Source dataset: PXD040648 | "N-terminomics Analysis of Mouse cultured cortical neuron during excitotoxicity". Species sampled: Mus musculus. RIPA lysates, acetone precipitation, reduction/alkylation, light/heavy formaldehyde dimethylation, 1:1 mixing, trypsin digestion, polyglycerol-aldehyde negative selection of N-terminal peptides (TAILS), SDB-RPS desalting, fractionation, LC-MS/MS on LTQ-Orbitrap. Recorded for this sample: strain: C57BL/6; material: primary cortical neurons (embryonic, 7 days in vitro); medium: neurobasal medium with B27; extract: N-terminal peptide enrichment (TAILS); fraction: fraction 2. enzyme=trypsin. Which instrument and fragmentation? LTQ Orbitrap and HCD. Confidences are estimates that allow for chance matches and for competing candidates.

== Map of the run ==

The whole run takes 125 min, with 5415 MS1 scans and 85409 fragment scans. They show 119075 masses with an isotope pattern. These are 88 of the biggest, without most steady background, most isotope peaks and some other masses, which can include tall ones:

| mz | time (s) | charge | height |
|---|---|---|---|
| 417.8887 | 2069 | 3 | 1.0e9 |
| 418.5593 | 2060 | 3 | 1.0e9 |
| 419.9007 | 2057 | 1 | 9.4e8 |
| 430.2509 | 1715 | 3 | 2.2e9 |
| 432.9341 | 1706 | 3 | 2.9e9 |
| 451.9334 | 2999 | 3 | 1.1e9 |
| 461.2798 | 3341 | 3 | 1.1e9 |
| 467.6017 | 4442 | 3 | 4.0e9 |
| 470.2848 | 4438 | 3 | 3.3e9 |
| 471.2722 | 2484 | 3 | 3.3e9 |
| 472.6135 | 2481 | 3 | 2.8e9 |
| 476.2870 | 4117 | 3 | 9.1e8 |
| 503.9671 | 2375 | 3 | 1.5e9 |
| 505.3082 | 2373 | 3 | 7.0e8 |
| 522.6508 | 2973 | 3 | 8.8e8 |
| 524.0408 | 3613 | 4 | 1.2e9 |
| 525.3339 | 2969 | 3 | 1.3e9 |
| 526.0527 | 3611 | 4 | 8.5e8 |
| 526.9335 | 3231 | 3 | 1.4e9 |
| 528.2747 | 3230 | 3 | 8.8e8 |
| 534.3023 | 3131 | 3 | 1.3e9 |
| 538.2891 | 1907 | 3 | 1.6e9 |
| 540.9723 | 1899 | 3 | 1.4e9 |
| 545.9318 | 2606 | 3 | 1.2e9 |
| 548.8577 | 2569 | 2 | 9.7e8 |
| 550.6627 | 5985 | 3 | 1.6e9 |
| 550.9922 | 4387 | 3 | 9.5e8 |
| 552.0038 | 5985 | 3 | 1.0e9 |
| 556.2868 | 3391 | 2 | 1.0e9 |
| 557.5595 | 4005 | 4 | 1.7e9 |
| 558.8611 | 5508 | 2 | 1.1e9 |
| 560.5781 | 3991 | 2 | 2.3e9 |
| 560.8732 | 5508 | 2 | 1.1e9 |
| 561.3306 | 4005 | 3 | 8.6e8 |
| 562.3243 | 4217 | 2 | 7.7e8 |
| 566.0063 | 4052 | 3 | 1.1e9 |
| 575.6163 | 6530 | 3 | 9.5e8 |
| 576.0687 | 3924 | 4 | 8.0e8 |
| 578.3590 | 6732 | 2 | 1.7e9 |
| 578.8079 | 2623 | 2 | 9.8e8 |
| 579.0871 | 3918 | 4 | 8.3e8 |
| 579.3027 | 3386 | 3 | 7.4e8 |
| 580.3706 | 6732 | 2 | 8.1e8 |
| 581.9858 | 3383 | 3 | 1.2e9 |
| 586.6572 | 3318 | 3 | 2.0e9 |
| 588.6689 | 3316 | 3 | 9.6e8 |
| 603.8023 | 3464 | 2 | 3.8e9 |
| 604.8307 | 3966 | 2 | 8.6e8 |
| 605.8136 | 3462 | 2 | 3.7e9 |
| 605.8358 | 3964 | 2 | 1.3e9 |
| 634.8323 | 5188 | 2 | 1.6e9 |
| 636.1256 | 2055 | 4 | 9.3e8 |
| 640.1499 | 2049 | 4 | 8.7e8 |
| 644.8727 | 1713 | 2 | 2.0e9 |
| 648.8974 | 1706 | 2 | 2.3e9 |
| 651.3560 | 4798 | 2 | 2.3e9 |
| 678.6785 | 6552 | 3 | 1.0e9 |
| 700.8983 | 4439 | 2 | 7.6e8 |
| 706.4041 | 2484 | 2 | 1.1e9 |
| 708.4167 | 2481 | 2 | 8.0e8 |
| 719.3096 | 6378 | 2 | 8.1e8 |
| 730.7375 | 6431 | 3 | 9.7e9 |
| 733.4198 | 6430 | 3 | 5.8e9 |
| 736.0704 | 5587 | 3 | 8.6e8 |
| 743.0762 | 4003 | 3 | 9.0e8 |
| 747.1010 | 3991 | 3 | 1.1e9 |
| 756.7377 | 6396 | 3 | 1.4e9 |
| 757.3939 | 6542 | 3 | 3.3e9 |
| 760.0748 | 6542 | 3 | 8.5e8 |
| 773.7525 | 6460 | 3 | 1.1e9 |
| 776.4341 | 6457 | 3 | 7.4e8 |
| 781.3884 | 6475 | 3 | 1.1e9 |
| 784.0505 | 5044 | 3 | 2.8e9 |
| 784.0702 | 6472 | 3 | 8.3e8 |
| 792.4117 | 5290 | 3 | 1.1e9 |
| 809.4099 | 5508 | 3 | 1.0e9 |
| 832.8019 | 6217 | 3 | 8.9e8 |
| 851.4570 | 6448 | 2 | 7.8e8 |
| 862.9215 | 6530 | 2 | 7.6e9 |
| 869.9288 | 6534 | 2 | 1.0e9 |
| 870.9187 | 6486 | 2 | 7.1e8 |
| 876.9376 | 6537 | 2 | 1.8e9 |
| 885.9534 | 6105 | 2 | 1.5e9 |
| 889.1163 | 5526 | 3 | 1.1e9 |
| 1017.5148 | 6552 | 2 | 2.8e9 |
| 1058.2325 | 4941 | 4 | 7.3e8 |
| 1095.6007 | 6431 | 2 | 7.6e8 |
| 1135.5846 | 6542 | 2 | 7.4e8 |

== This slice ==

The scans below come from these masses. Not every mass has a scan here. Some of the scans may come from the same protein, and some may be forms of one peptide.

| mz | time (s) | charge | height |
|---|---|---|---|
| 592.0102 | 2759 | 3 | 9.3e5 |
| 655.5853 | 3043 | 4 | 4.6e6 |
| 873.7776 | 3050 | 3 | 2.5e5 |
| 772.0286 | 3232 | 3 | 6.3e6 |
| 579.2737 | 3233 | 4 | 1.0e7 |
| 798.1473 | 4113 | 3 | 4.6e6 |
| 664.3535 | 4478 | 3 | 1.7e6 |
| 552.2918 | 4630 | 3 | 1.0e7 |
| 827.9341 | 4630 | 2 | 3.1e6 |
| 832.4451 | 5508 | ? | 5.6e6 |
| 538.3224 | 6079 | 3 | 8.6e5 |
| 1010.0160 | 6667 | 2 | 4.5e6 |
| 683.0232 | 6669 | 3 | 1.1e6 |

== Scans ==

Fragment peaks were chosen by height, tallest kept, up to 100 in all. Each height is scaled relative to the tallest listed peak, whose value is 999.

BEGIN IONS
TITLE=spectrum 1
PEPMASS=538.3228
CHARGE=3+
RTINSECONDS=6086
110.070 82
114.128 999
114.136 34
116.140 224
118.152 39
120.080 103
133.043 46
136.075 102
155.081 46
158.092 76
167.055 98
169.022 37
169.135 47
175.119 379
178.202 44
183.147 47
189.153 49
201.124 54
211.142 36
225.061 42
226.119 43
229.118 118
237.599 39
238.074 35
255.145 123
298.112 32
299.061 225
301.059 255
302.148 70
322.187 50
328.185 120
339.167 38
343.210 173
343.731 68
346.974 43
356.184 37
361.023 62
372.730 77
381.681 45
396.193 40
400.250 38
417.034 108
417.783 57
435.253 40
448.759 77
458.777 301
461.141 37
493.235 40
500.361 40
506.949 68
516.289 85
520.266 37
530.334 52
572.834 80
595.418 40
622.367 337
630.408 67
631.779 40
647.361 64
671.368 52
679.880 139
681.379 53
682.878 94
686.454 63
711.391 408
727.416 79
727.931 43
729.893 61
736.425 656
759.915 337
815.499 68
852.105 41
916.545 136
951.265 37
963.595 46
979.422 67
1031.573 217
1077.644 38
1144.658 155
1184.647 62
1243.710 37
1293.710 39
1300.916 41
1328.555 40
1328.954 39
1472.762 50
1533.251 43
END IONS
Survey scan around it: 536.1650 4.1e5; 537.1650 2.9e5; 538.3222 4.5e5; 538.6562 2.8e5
Peak annotations: {"175.119": "y1 +R", "530.334": "y4 +ELL", "686.454": "y5 +K[Dimethyl]", "343.731": "y5++", "815.499": "y6 +E", "916.545": "y7 +T", "458.777": "y7++", "1031.573": "y8 +D", "516.289": "y8++", "1144.658": "y9 +L", "572.834": "y9++", "622.367": "y10++ +V", "679.880": "y11++ +D", "736.425": "y12++ +L", "158.092": "y1-NH3", "671.368": "y11-NH3++", "727.416": "y12-H2O++", "114.128": "a1", "201.124": "int LD-CO", "229.118": "int LD", "328.185": "int LDV"}
Top candidate: [Dimethyl]-LLDVLDTEK[Dimethyl]ELLR - probable
Protein: Coiled-coil domain-containing protein 91 (Ccdc91, Q9D8L5)

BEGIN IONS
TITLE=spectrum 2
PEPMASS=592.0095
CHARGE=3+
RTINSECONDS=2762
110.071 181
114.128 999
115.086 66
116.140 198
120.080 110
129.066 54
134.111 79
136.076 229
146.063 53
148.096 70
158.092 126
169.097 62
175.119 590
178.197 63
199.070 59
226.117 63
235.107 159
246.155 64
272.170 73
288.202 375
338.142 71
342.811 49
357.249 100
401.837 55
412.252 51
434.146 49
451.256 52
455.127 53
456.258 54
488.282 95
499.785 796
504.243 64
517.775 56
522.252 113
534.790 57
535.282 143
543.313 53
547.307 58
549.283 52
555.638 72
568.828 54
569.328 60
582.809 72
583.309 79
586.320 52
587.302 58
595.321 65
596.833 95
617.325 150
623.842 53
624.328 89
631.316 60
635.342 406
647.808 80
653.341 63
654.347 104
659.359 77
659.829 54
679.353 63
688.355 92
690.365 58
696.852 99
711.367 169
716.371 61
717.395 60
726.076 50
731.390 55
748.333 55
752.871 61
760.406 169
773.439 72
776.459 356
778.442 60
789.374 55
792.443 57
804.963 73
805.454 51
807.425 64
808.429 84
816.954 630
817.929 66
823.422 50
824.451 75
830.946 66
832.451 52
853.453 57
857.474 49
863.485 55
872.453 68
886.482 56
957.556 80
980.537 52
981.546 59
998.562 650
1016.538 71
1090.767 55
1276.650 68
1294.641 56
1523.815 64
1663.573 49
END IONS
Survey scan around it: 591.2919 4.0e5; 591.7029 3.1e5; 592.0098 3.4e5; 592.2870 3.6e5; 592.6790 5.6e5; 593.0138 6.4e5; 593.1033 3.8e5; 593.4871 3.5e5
Peak annotations: {"175.119": "y1 +R", "288.202": "y2 +L", "488.282": "y4 +AE", "617.325": "y5 +E", "451.256": "y7++ +QK[Dimethyl]", "998.562": "y8 +P", "499.785": "y8++", "1276.650": "y10 +YD", "760.406": "y12++ +SK[Dimethyl]", "816.954": "y13++ +L", "776.459": "b6", "158.092": "y1-NH3", "981.546": "y8-NH3", "808.429": "y13-NH3++", "114.128": "a1", "226.117": "int PQ", "357.249": "int LSK[Dimethyl]", "522.252": "int SK[Dimethyl]YD", "711.367": "int PQK[Dimethyl]EAE", "136.076": "imm Y"}
Top candidate: [Dimethyl]-LLSK[Dimethyl]YDPQK[Dimethyl]EAELR - probable
Protein: Calponin-2 (Cnn2, Q08093)

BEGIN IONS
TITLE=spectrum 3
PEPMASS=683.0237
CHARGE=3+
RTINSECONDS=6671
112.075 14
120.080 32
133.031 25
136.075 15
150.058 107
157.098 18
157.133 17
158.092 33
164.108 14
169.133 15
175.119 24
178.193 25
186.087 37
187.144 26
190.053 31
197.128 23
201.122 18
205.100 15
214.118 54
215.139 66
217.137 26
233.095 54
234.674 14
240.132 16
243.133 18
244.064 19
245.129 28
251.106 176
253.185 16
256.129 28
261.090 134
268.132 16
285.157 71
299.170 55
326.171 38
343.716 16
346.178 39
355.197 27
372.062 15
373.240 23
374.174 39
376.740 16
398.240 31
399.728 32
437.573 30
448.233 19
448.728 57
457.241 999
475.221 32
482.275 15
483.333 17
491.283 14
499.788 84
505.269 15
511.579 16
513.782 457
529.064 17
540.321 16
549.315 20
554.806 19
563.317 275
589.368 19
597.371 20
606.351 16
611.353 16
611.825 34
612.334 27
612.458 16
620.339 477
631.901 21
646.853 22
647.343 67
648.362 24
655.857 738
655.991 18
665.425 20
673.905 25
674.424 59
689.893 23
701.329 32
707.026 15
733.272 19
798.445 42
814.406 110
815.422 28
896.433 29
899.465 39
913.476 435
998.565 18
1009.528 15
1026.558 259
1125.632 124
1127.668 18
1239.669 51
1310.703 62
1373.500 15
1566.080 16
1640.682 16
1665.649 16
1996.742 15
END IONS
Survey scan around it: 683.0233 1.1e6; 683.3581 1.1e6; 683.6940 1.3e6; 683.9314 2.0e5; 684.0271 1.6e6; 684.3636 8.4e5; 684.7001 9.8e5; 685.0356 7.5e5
Peak annotations: {"150.058": "y1 +M", "251.106": "y2 +T", "483.333": "b4", "597.371": "b5 +N", "798.445": "b7 +SN", "399.728": "b7++", "913.476": "b8 +D", "457.241": "b8++", "1026.558": "b9 +I", "513.782": "b9++", "1125.632": "b10 +V", "563.317": "b10++", "1239.669": "b11 +N", "620.339": "b11++", "1310.703": "b12 +A", "655.857": "b12++", "233.095": "y2-H2O", "346.178": "y3-H2O", "475.221": "y4-H2O", "448.233": "b8-H2O++", "448.728": "b8-NH3++", "1009.528": "b9-NH3", "505.269": "b9-NH3++", "554.806": "b10-NH3++", "611.825": "b11-NH3++", "646.853": "b12-H2O++", "647.343": "b12-NH3++", "998.565": "a9", "158.092": "int NA-CO", "186.087": "int NA", "187.144": "int LT-CO", "197.128": "int LT-H2O", "214.118": "int VN", "215.139": "int LT", "217.137": "int IM-CO", "243.133": "int EL", "245.129": "int IM", "261.090": "int ME", "285.157": "int VNA", "299.170": "int NAI", "374.174": "int IME", "398.240": "int IVNA"}
Top candidate: [Dimethyl]-ALK[Dimethyl]NNSNDIVNAIMELTM - probable
Protein: Nascent polypeptide-associated complex subunit alpha (Naca, Q60817)

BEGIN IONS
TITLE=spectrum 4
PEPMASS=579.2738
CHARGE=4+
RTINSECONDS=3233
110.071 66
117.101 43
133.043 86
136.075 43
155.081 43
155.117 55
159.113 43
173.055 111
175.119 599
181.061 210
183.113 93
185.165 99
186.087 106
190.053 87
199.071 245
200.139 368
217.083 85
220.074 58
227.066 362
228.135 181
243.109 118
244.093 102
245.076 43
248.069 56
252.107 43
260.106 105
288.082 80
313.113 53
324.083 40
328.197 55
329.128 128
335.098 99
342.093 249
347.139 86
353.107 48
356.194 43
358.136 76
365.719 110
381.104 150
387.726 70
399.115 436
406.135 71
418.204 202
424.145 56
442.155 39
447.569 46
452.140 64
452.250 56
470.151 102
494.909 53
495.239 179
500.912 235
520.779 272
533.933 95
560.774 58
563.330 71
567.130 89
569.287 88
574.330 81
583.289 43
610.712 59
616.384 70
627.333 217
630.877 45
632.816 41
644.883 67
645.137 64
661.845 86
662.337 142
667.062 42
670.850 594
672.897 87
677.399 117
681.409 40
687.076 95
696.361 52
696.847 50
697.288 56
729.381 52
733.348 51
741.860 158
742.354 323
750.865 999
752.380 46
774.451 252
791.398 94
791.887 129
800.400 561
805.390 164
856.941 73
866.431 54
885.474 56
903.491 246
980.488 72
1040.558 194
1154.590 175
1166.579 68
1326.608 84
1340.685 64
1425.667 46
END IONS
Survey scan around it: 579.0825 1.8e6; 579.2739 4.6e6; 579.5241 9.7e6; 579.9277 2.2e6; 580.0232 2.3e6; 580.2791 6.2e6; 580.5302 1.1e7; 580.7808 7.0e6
Peak annotations: {"175.119": "y1 +R", "418.204": "y4 +GAD", "574.330": "y5 +K[Dimethyl]", "774.451": "y7 +SL", "387.726": "y7++", "903.491": "y8 +E", "452.250": "y8++", "1040.558": "y9 +H", "520.779": "y9++", "1154.590": "y10 +N", "627.333": "y11++ +V", "1340.685": "y12 +S", "670.850": "y12++", "447.569": "y12+++", "750.865": "y13++ +C[Carbamidomethyl]", "500.912": "y13+++", "800.400": "y14++ +V", "533.933": "y14+++", "856.941": "y15++ +I", "245.076": "b2 +ED", "885.474": "y8-H2O", "569.287": "y10-NH3++", "661.845": "y12-H2O++", "662.337": "y12-NH3++", "741.860": "y13-H2O++", "742.354": "y13-NH3++", "791.398": "y14-H2O++", "791.887": "y14-NH3++", "227.066": "b2-H2O", "342.093": "b3-H2O", "399.115": "b4-H2O", "470.151": "b5-H2O", "217.083": "a2", "173.055": "int DG", "186.087": "int AN", "200.139": "int NI-CO", "220.074": "int C[Carbamidomethyl]S-CO", "228.135": "int NI", "243.109": "int GAN", "244.093": "int DGA", "248.069": "int C[Carbamidomethyl]S", "260.106": "int VC[Carbamidomethyl]", "288.082": "int DDG", "329.128": "int VC[Carbamidomethyl]S-H2O", "347.139": "int VC[Carbamidomethyl]S", "356.194": "int GANI", "358.136": "int DGAN", "110.071": "imm H", "133.043": "imm C(cam)"}
Top candidate: EDDGANIVC[Carbamidomethyl]SVNHESLK[Dimethyl]GADR - probable
Protein: Cell adhesion molecule 3 (Cadm3, Q99N28)

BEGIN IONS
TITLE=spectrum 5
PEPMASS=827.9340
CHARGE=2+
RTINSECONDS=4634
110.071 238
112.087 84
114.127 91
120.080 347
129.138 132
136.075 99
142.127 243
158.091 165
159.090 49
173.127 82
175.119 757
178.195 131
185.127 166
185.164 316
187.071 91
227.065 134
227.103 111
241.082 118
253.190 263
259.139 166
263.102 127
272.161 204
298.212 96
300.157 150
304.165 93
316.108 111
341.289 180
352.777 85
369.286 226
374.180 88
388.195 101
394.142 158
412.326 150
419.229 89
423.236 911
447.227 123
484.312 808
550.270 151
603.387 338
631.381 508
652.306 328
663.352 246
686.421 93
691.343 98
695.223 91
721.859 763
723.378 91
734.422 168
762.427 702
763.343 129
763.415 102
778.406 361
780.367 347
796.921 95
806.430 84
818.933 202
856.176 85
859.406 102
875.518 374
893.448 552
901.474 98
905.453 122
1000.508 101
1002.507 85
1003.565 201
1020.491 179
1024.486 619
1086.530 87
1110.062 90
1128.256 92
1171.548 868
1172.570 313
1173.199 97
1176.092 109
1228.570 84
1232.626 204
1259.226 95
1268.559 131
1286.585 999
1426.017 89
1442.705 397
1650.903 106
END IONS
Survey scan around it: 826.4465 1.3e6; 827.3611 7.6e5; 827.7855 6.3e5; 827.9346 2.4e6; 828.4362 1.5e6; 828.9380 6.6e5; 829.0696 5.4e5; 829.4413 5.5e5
Peak annotations: {"175.119": "y1 +R", "423.236": "y3 +FT", "652.306": "y6 +GGD", "780.367": "y7 +Q", "893.448": "y8 +I", "447.227": "y8++", "1024.486": "y9 +M", "1171.548": "y10 +F", "1286.585": "y11 +D", "1442.705": "y12 +K[Dimethyl]", "721.859": "y12++", "778.406": "y13++ +I", "369.286": "b3 +VIK[Dimethyl]", "484.312": "b4 +D", "631.381": "b5 +F", "762.427": "b6 +M", "1003.565": "b8 +IQ", "1232.626": "b11 +GGD", "158.091": "y1-NH3", "259.139": "y2-NH3", "763.343": "y7-NH3", "185.164": "a2", "341.289": "a3", "603.387": "a5", "734.422": "a6", "818.933": "precursor-H2O++", "263.102": "int DF", "272.161": "int K[Dimethyl]D", "394.142": "int DFM", "419.229": "int K[Dimethyl]DF", "550.270": "int K[Dimethyl]DFM", "112.087": "imm R-NH3", "120.080": "imm F"}
Top candidate: VIK[Dimethyl]DFMIQGGDFTR - probable
Protein: Peptidyl-prolyl cis-trans isomerase B (Ppib, P24369)

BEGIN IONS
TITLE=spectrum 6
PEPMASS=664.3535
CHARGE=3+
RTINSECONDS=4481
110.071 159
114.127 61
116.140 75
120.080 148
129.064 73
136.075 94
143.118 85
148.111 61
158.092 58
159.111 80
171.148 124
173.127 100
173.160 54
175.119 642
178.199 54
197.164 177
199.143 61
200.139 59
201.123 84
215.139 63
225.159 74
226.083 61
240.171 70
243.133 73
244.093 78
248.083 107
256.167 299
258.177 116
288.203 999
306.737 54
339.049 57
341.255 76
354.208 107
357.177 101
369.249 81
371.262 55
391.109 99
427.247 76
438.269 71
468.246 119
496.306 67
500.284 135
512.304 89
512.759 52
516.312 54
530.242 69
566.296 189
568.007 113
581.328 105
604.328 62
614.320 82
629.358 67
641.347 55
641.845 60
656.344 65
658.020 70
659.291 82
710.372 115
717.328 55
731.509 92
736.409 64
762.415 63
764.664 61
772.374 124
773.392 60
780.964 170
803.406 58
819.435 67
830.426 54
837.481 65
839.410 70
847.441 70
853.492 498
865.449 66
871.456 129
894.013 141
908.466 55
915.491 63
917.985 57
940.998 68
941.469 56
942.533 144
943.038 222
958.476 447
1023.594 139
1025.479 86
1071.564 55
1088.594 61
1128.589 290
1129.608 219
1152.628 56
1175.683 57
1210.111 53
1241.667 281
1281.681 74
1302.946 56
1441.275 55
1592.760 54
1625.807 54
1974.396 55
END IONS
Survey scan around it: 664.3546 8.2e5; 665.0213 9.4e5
Peak annotations: {"175.119": "y1 +R", "288.203": "y2 +L", "500.284": "y4 +PD", "614.320": "y5 +N", "853.492": "y7 +PK[Methyl]", "427.247": "y7++", "1023.594": "y9 +GL", "512.304": "y9++", "1152.628": "y10 +E", "1281.681": "y11 +E", "641.347": "y11++", "762.415": "y13++ +LE", "819.435": "y14++ +N", "354.208": "b3 +PLE[Methyl]", "468.246": "b4 +N", "581.328": "b5 +L", "710.372": "b6 +E", "839.410": "b7 +E", "1025.479": "b9 +EG", "158.092": "y1-NH3", "357.177": "int NLE", "566.296": "int PK[Methyl]NPD", "641.845": "y11++ iso1"}
Top candidate: PLE[Methyl]NLEEEGLPK[Methyl]NPDLR - uncertain
Protein: 26S proteasome non-ATPase regulatory subunit 6 (Psmd6, Q99JI4), if the peptide is right

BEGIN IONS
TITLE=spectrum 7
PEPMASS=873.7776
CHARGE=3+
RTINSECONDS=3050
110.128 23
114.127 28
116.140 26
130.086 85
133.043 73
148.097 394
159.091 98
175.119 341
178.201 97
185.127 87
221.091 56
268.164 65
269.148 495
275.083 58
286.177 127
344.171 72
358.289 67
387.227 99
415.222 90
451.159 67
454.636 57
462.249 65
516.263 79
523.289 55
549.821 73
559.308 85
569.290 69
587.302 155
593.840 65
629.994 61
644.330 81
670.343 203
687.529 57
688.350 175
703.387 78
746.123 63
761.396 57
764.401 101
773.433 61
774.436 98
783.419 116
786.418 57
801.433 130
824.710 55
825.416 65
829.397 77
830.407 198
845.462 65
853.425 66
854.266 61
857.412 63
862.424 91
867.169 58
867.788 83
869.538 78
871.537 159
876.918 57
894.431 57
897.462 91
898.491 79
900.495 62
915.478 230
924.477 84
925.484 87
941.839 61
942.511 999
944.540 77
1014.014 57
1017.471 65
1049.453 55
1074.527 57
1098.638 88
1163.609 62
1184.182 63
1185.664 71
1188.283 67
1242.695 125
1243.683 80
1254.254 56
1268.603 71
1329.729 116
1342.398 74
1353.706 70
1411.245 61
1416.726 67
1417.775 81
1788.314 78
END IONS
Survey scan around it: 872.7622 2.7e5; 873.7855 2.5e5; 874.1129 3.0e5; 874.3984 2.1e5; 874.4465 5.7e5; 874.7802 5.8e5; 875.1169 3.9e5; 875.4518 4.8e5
Peak annotations: {"175.119": "y1 +R", "462.249": "y3 +TW", "703.387": "y5 +QL", "774.436": "y6 +A", "845.462": "y7 +A", "942.511": "y8 +P", "1098.638": "y9 +K[Dimethyl]", "549.821": "y9++", "1185.664": "y10 +S", "1242.695": "y11 +G", "1329.729": "y12 +S", "286.177": "b2 +EK[Dimethyl]", "415.222": "b3 +E", "516.263": "b4 +T", "587.302": "b5 +A", "688.350": "b6 +T", "801.433": "b7 +L", "915.478": "b8 +N", "344.171": "y2-NH3", "925.484": "y8-NH3", "764.401": "y14-NH3++", "268.164": "b2-H2O", "269.148": "b2-NH3", "569.290": "b5-H2O", "670.343": "b6-H2O", "783.419": "b7-H2O", "897.462": "b8-H2O", "830.407": "b15-H2O++", "387.227": "a3", "559.308": "a5", "275.083": "int NC[Carbamidomethyl]", "133.043": "imm C(cam)", "159.091": "imm W"}
Top candidate: EK[Dimethyl]ETATLNC[Carbamidomethyl]QSSGSK[Dimethyl]PAAQLTWR - probable
Protein: Cell adhesion molecule 3 (Cadm3, Q99N28)

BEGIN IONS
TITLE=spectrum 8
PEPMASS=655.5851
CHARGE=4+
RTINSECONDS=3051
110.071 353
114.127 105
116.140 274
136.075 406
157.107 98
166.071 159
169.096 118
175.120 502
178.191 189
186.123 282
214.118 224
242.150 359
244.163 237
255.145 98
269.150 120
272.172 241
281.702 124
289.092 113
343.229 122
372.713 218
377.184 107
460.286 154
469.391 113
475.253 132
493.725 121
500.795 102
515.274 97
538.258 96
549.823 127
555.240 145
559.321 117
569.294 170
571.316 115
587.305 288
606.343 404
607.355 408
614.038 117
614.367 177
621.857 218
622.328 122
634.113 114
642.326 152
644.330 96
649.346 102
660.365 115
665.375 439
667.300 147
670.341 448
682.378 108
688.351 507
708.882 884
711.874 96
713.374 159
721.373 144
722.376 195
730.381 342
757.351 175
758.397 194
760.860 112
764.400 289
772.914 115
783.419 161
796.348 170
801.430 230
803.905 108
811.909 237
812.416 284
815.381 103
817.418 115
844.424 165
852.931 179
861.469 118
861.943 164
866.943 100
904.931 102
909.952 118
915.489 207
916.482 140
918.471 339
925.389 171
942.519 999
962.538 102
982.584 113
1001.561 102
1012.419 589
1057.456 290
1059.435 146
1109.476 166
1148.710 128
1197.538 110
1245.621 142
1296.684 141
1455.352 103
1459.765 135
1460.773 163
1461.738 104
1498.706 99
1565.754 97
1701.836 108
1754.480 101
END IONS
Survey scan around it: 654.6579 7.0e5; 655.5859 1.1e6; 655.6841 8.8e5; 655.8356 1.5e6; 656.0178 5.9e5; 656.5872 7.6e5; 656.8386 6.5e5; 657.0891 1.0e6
Same neutral mass as scan 7, at another charge and at about the same time. Shared peaks include that scan's b5, b6, b7, b8, y1, y8 and y9++.
Peak annotations: {"175.120": "y1 +R", "942.519": "y8", "549.823": "y9++ +K[Dimethyl]", "621.857": "y11++ +GS", "665.375": "y12++ +S", "708.882": "y13++ +S", "772.914": "y14++ +Q", "852.931": "y15++ +C[Carbamidomethyl]", "909.952": "y16++ +N", "587.305": "b5", "688.351": "b6 +T", "801.430": "b7 +L", "915.489": "b8 +N", "538.258": "b9++ +C[Carbamidomethyl]", "157.107": "y1-H2O", "764.400": "y14-NH3++", "844.424": "y15-NH3++", "269.150": "b2-NH3", "569.294": "b5-H2O", "670.341": "b6-H2O", "783.419": "b7-H2O"}
Top candidate: EK[Dimethyl]ETATLNC[Carbamidomethyl]QSSGSK[Dimethyl]PAAQLTWR - probable
Protein: Cell adhesion molecule 3 (Cadm3, Q99N28)

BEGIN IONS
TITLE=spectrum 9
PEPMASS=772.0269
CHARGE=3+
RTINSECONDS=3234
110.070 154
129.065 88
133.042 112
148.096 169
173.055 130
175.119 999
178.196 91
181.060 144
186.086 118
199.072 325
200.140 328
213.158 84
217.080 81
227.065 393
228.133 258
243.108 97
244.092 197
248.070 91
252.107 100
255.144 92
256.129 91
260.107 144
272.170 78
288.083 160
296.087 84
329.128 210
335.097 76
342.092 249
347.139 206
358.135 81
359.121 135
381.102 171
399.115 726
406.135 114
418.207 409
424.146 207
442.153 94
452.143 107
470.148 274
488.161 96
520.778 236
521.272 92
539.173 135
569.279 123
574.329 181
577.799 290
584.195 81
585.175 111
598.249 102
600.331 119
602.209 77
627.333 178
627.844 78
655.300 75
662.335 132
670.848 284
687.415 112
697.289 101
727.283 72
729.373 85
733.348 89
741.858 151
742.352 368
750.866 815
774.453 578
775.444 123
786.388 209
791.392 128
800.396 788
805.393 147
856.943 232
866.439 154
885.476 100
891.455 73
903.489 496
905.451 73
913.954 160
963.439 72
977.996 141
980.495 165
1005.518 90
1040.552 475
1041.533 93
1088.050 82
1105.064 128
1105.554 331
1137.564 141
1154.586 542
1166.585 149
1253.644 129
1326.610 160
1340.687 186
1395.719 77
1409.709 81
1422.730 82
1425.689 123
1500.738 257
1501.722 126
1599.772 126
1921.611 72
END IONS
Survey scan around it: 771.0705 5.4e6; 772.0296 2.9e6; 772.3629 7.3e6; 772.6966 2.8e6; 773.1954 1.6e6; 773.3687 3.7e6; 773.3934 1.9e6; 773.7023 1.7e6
The same neutral mass as scan 4, at another charge and at about the same time. The peaks in common include scan 4's y9++, y10, y11++, y12, y12++, y13++, y14++ and y15++.
Peak annotations: {"175.119": "y1 +R", "418.207": "y4 +GAD", "574.329": "y5 +K[Dimethyl]", "687.415": "y6 +L", "774.453": "y7 +S", "903.489": "y8 +E", "1040.552": "y9 +H", "520.778": "y9++", "1154.586": "y10 +N", "577.799": "y10++", "1253.644": "y11 +V", "627.333": "y11++", "1340.687": "y12 +S", "670.848": "y12++", "1500.738": "y13 +C[Carbamidomethyl]", "750.866": "y13++", "1599.772": "y14 +V", "800.396": "y14++", "856.943": "y15++ +I", "913.954": "y16++ +N", "977.996": "y18++ +GA", "488.161": "b5", "602.209": "b6 +N", "885.476": "y8-H2O", "1137.564": "y10-NH3", "569.279": "y10-NH3++", "662.335": "y12-NH3++", "741.858": "y13-H2O++", "742.352": "y13-NH3++", "791.392": "y14-H2O++", "905.451": "y16-NH3++", "227.065": "b2-H2O", "342.092": "b3-H2O", "399.115": "b4-H2O", "470.148": "b5-H2O", "584.195": "b6-H2O", "585.175": "b6-NH3", "697.289": "b7-H2O", "217.080": "a2", "129.065": "int GA", "173.055": "int DG", "186.086": "int AN", "200.140": "int NI-CO", "213.158": "int IV", "228.133": "int NI", "243.108": "int GAN", "244.092": "int DGA", "248.070": "int C[Carbamidomethyl]S", "252.107": "int NH", "260.107": "int VC[Carbamidomethyl]", "288.083": "int DDG", "329.128": "int VC[Carbamidomethyl]S-H2O", "347.139": "int VC[Carbamidomethyl]S", "358.135": "int DGAN", "359.121": "int DDGA", "110.070": "imm H", "133.042": "imm C(cam)"}
Top candidate: EDDGANIVC[Carbamidomethyl]SVNHESLK[Dimethyl]GADR - probable
Protein: Cell adhesion molecule 3 (Cadm3, Q99N28)

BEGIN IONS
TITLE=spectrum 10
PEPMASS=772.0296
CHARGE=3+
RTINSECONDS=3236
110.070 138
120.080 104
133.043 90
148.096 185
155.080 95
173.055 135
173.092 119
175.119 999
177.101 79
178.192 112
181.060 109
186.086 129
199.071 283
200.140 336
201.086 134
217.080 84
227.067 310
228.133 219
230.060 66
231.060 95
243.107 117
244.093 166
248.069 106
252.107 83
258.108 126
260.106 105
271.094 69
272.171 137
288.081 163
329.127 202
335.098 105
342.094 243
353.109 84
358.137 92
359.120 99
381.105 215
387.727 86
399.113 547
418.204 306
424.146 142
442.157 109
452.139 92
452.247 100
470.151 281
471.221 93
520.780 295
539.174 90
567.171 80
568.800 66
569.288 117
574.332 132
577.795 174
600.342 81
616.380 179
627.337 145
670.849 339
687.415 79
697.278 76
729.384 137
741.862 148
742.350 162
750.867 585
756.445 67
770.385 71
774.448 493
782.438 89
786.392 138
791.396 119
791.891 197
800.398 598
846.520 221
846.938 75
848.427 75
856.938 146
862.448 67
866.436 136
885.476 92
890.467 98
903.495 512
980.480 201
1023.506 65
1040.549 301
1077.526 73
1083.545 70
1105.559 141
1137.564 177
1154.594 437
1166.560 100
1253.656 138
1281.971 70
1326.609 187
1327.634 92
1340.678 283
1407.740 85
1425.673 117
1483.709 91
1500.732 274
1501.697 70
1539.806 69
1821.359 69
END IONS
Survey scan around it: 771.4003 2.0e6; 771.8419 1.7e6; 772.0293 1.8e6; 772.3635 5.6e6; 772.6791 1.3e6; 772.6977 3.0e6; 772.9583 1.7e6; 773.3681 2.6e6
Same neutral mass as scan 4, in a different charge state and at about the same time. Recurring here: scan 4's y9++, y10, y11++, y12, y12++, y13++, y14++ and y15++.
Peak annotations: {"175.119": "y1 +R", "418.204": "y4 +GAD", "574.332": "y5 +K[Dimethyl]", "687.415": "y6 +L", "774.448": "y7 +S", "387.727": "y7++", "903.495": "y8 +E", "452.247": "y8++", "1040.549": "y9 +H", "520.780": "y9++", "1154.594": "y10 +N", "577.795": "y10++", "1253.656": "y11 +V", "627.337": "y11++", "1340.678": "y12 +S", "670.849": "y12++", "1500.732": "y13 +C[Carbamidomethyl]", "750.867": "y13++", "800.398": "y14++ +V", "856.938": "y15++ +I", "756.445": "y7-H2O", "885.476": "y8-H2O", "1137.564": "y10-NH3", "568.800": "y10-H2O++", "569.288": "y10-NH3++", "1483.709": "y13-NH3", "741.862": "y13-H2O++", "742.350": "y13-NH3++", "791.396": "y14-H2O++", "791.891": "y14-NH3++", "848.427": "y15-NH3++", "227.067": "b2-H2O", "342.094": "b3-H2O", "399.113": "b4-H2O", "470.151": "b5-H2O", "697.278": "b7-H2O", "217.080": "a2", "173.055": "int DG", "186.086": "int AN", "200.140": "int NI-CO", "228.133": "int NI", "230.060": "int C[Carbamidomethyl]S-H2O", "231.060": "int DD", "243.107": "int GAN", "244.093": "int DGA", "248.069": "int C[Carbamidomethyl]S", "252.107": "int NH", "260.106": "int VC[Carbamidomethyl]", "288.081": "int DDG", "358.137": "int DGAN", "359.120": "int DDGA", "110.070": "imm H", "133.043": "imm C(cam)"}
Top candidate: EDDGANIVC[Carbamidomethyl]SVNHESLK[Dimethyl]GADR - probable
Protein: Cell adhesion molecule 3 (Cadm3, Q99N28)

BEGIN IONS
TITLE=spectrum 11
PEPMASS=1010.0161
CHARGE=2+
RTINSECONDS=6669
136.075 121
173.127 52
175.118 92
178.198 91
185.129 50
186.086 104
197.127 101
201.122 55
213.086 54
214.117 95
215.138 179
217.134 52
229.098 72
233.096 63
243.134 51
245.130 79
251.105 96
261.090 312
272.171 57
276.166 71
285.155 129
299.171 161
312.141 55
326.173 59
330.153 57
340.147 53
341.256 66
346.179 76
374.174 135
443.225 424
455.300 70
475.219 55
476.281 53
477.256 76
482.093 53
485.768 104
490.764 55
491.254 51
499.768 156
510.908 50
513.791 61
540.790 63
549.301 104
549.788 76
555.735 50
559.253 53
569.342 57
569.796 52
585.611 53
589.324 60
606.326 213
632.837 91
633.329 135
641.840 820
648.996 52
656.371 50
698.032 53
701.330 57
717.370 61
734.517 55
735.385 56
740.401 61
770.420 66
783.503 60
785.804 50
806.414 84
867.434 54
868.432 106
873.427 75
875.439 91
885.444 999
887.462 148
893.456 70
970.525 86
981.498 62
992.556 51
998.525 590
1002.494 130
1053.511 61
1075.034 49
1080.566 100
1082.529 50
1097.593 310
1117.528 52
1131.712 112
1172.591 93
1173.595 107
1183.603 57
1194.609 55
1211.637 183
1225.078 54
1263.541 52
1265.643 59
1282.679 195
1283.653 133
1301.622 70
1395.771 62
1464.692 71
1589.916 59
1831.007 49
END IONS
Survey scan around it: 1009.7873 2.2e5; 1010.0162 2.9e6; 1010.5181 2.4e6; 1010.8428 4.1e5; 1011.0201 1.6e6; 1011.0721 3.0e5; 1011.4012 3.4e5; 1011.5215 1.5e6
Compared with scan 3, this peptide measures about 28.03 Da lighter. The peaks in common include scan 3's y2. Shifted by that mass: that scan's b4 to 455.300, b5 to 569.342, b7 to 770.420, b8 to 885.444, b9 to 998.525.
Peak annotations: {"251.105": "y2 +TM", "185.129": "b2 +AL", "341.256": "b3 +K[Dimethyl]", "455.300": "b4 +N", "569.342": "b5 +N", "656.371": "b6 +S", "770.420": "b7 +N", "885.444": "b8 +D", "998.525": "b9 +I", "499.768": "b9++", "1097.593": "b10 +V", "549.301": "b10++", "1211.637": "b11 +N", "606.326": "b11++", "1282.679": "b12 +A", "641.840": "b12++", "1395.771": "b13 +I", "233.096": "y2-H2O", "346.179": "y3-H2O", "475.219": "y4-H2O", "867.434": "b8-H2O", "868.432": "b8-NH3", "981.498": "b9-NH3", "490.764": "b9-H2O++", "491.254": "b9-NH3++", "1080.566": "b10-NH3", "540.790": "b10-NH3++", "1194.609": "b11-NH3", "1265.643": "b12-NH3", "632.837": "b12-H2O++", "633.329": "b12-NH3++", "186.086": "int NA", "197.127": "int LT-H2O", "214.117": "int VN", "215.138": "int LT", "243.134": "int EL", "245.130": "int IM", "261.090": "int ME", "285.155": "int VNA", "299.171": "int NAI", "374.174": "int IME"}
Top candidate: ALK[Dimethyl]NNSNDIVNAIMELTM - probable
Protein: Nascent polypeptide-associated complex subunit alpha (Naca, Q60817)

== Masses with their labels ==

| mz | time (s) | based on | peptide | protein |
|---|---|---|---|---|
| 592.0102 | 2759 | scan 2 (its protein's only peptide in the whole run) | [Dimethyl]-LLSK[Dimethyl]YDPQK[Dimethyl]EAELR | Cnn2 (rests on one peptide) |
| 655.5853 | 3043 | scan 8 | EK[Dimethyl]ETATLNC[Carbamidomethyl]QSSGSK[Dimethyl]PAAQLTWR | Cadm3 |
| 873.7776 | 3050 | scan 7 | EK[Dimethyl]ETATLNC[Carbamidomethyl]QSSGSK[Dimethyl]PAAQLTWR | Cadm3 |
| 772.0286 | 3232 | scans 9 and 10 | EDDGANIVC[Carbamidomethyl]SVNHESLK[Dimethyl]GADR | Cadm3 |
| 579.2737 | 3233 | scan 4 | EDDGANIVC[Carbamidomethyl]SVNHESLK[Dimethyl]GADR | Cadm3 |
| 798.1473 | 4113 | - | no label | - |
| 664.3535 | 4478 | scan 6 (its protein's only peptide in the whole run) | PLE[Methyl]NLEEEGLPK[Methyl]NPDLR (uncertain) | Psmd6, if the peptide is right (rests on one peptide) |
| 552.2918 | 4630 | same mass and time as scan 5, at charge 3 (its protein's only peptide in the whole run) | VIK[Dimethyl]DFMIQGGDFTR | Ppib (rests on one peptide) |
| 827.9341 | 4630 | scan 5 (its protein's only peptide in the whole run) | VIK[Dimethyl]DFMIQGGDFTR | Ppib (rests on one peptide) |
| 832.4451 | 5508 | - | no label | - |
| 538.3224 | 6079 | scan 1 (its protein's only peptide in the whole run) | [Dimethyl]-LLDVLDTEK[Dimethyl]ELLR | Ccdc91 (rests on one peptide) |
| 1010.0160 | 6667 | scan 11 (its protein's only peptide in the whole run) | ALK[Dimethyl]NNSNDIVNAIMELTM | Naca (rests on one peptide) |
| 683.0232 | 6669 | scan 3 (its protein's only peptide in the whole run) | [Dimethyl]-ALK[Dimethyl]NNSNDIVNAIMELTM | Naca (rests on one peptide) |

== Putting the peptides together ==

- Scans 4, 7, 8, 9 and 10: 2 peptides of Cell adhesion molecule 3 (Cadm3, Q99N28). These scans cover residues 142-164 and 199-219 of its 396 residues.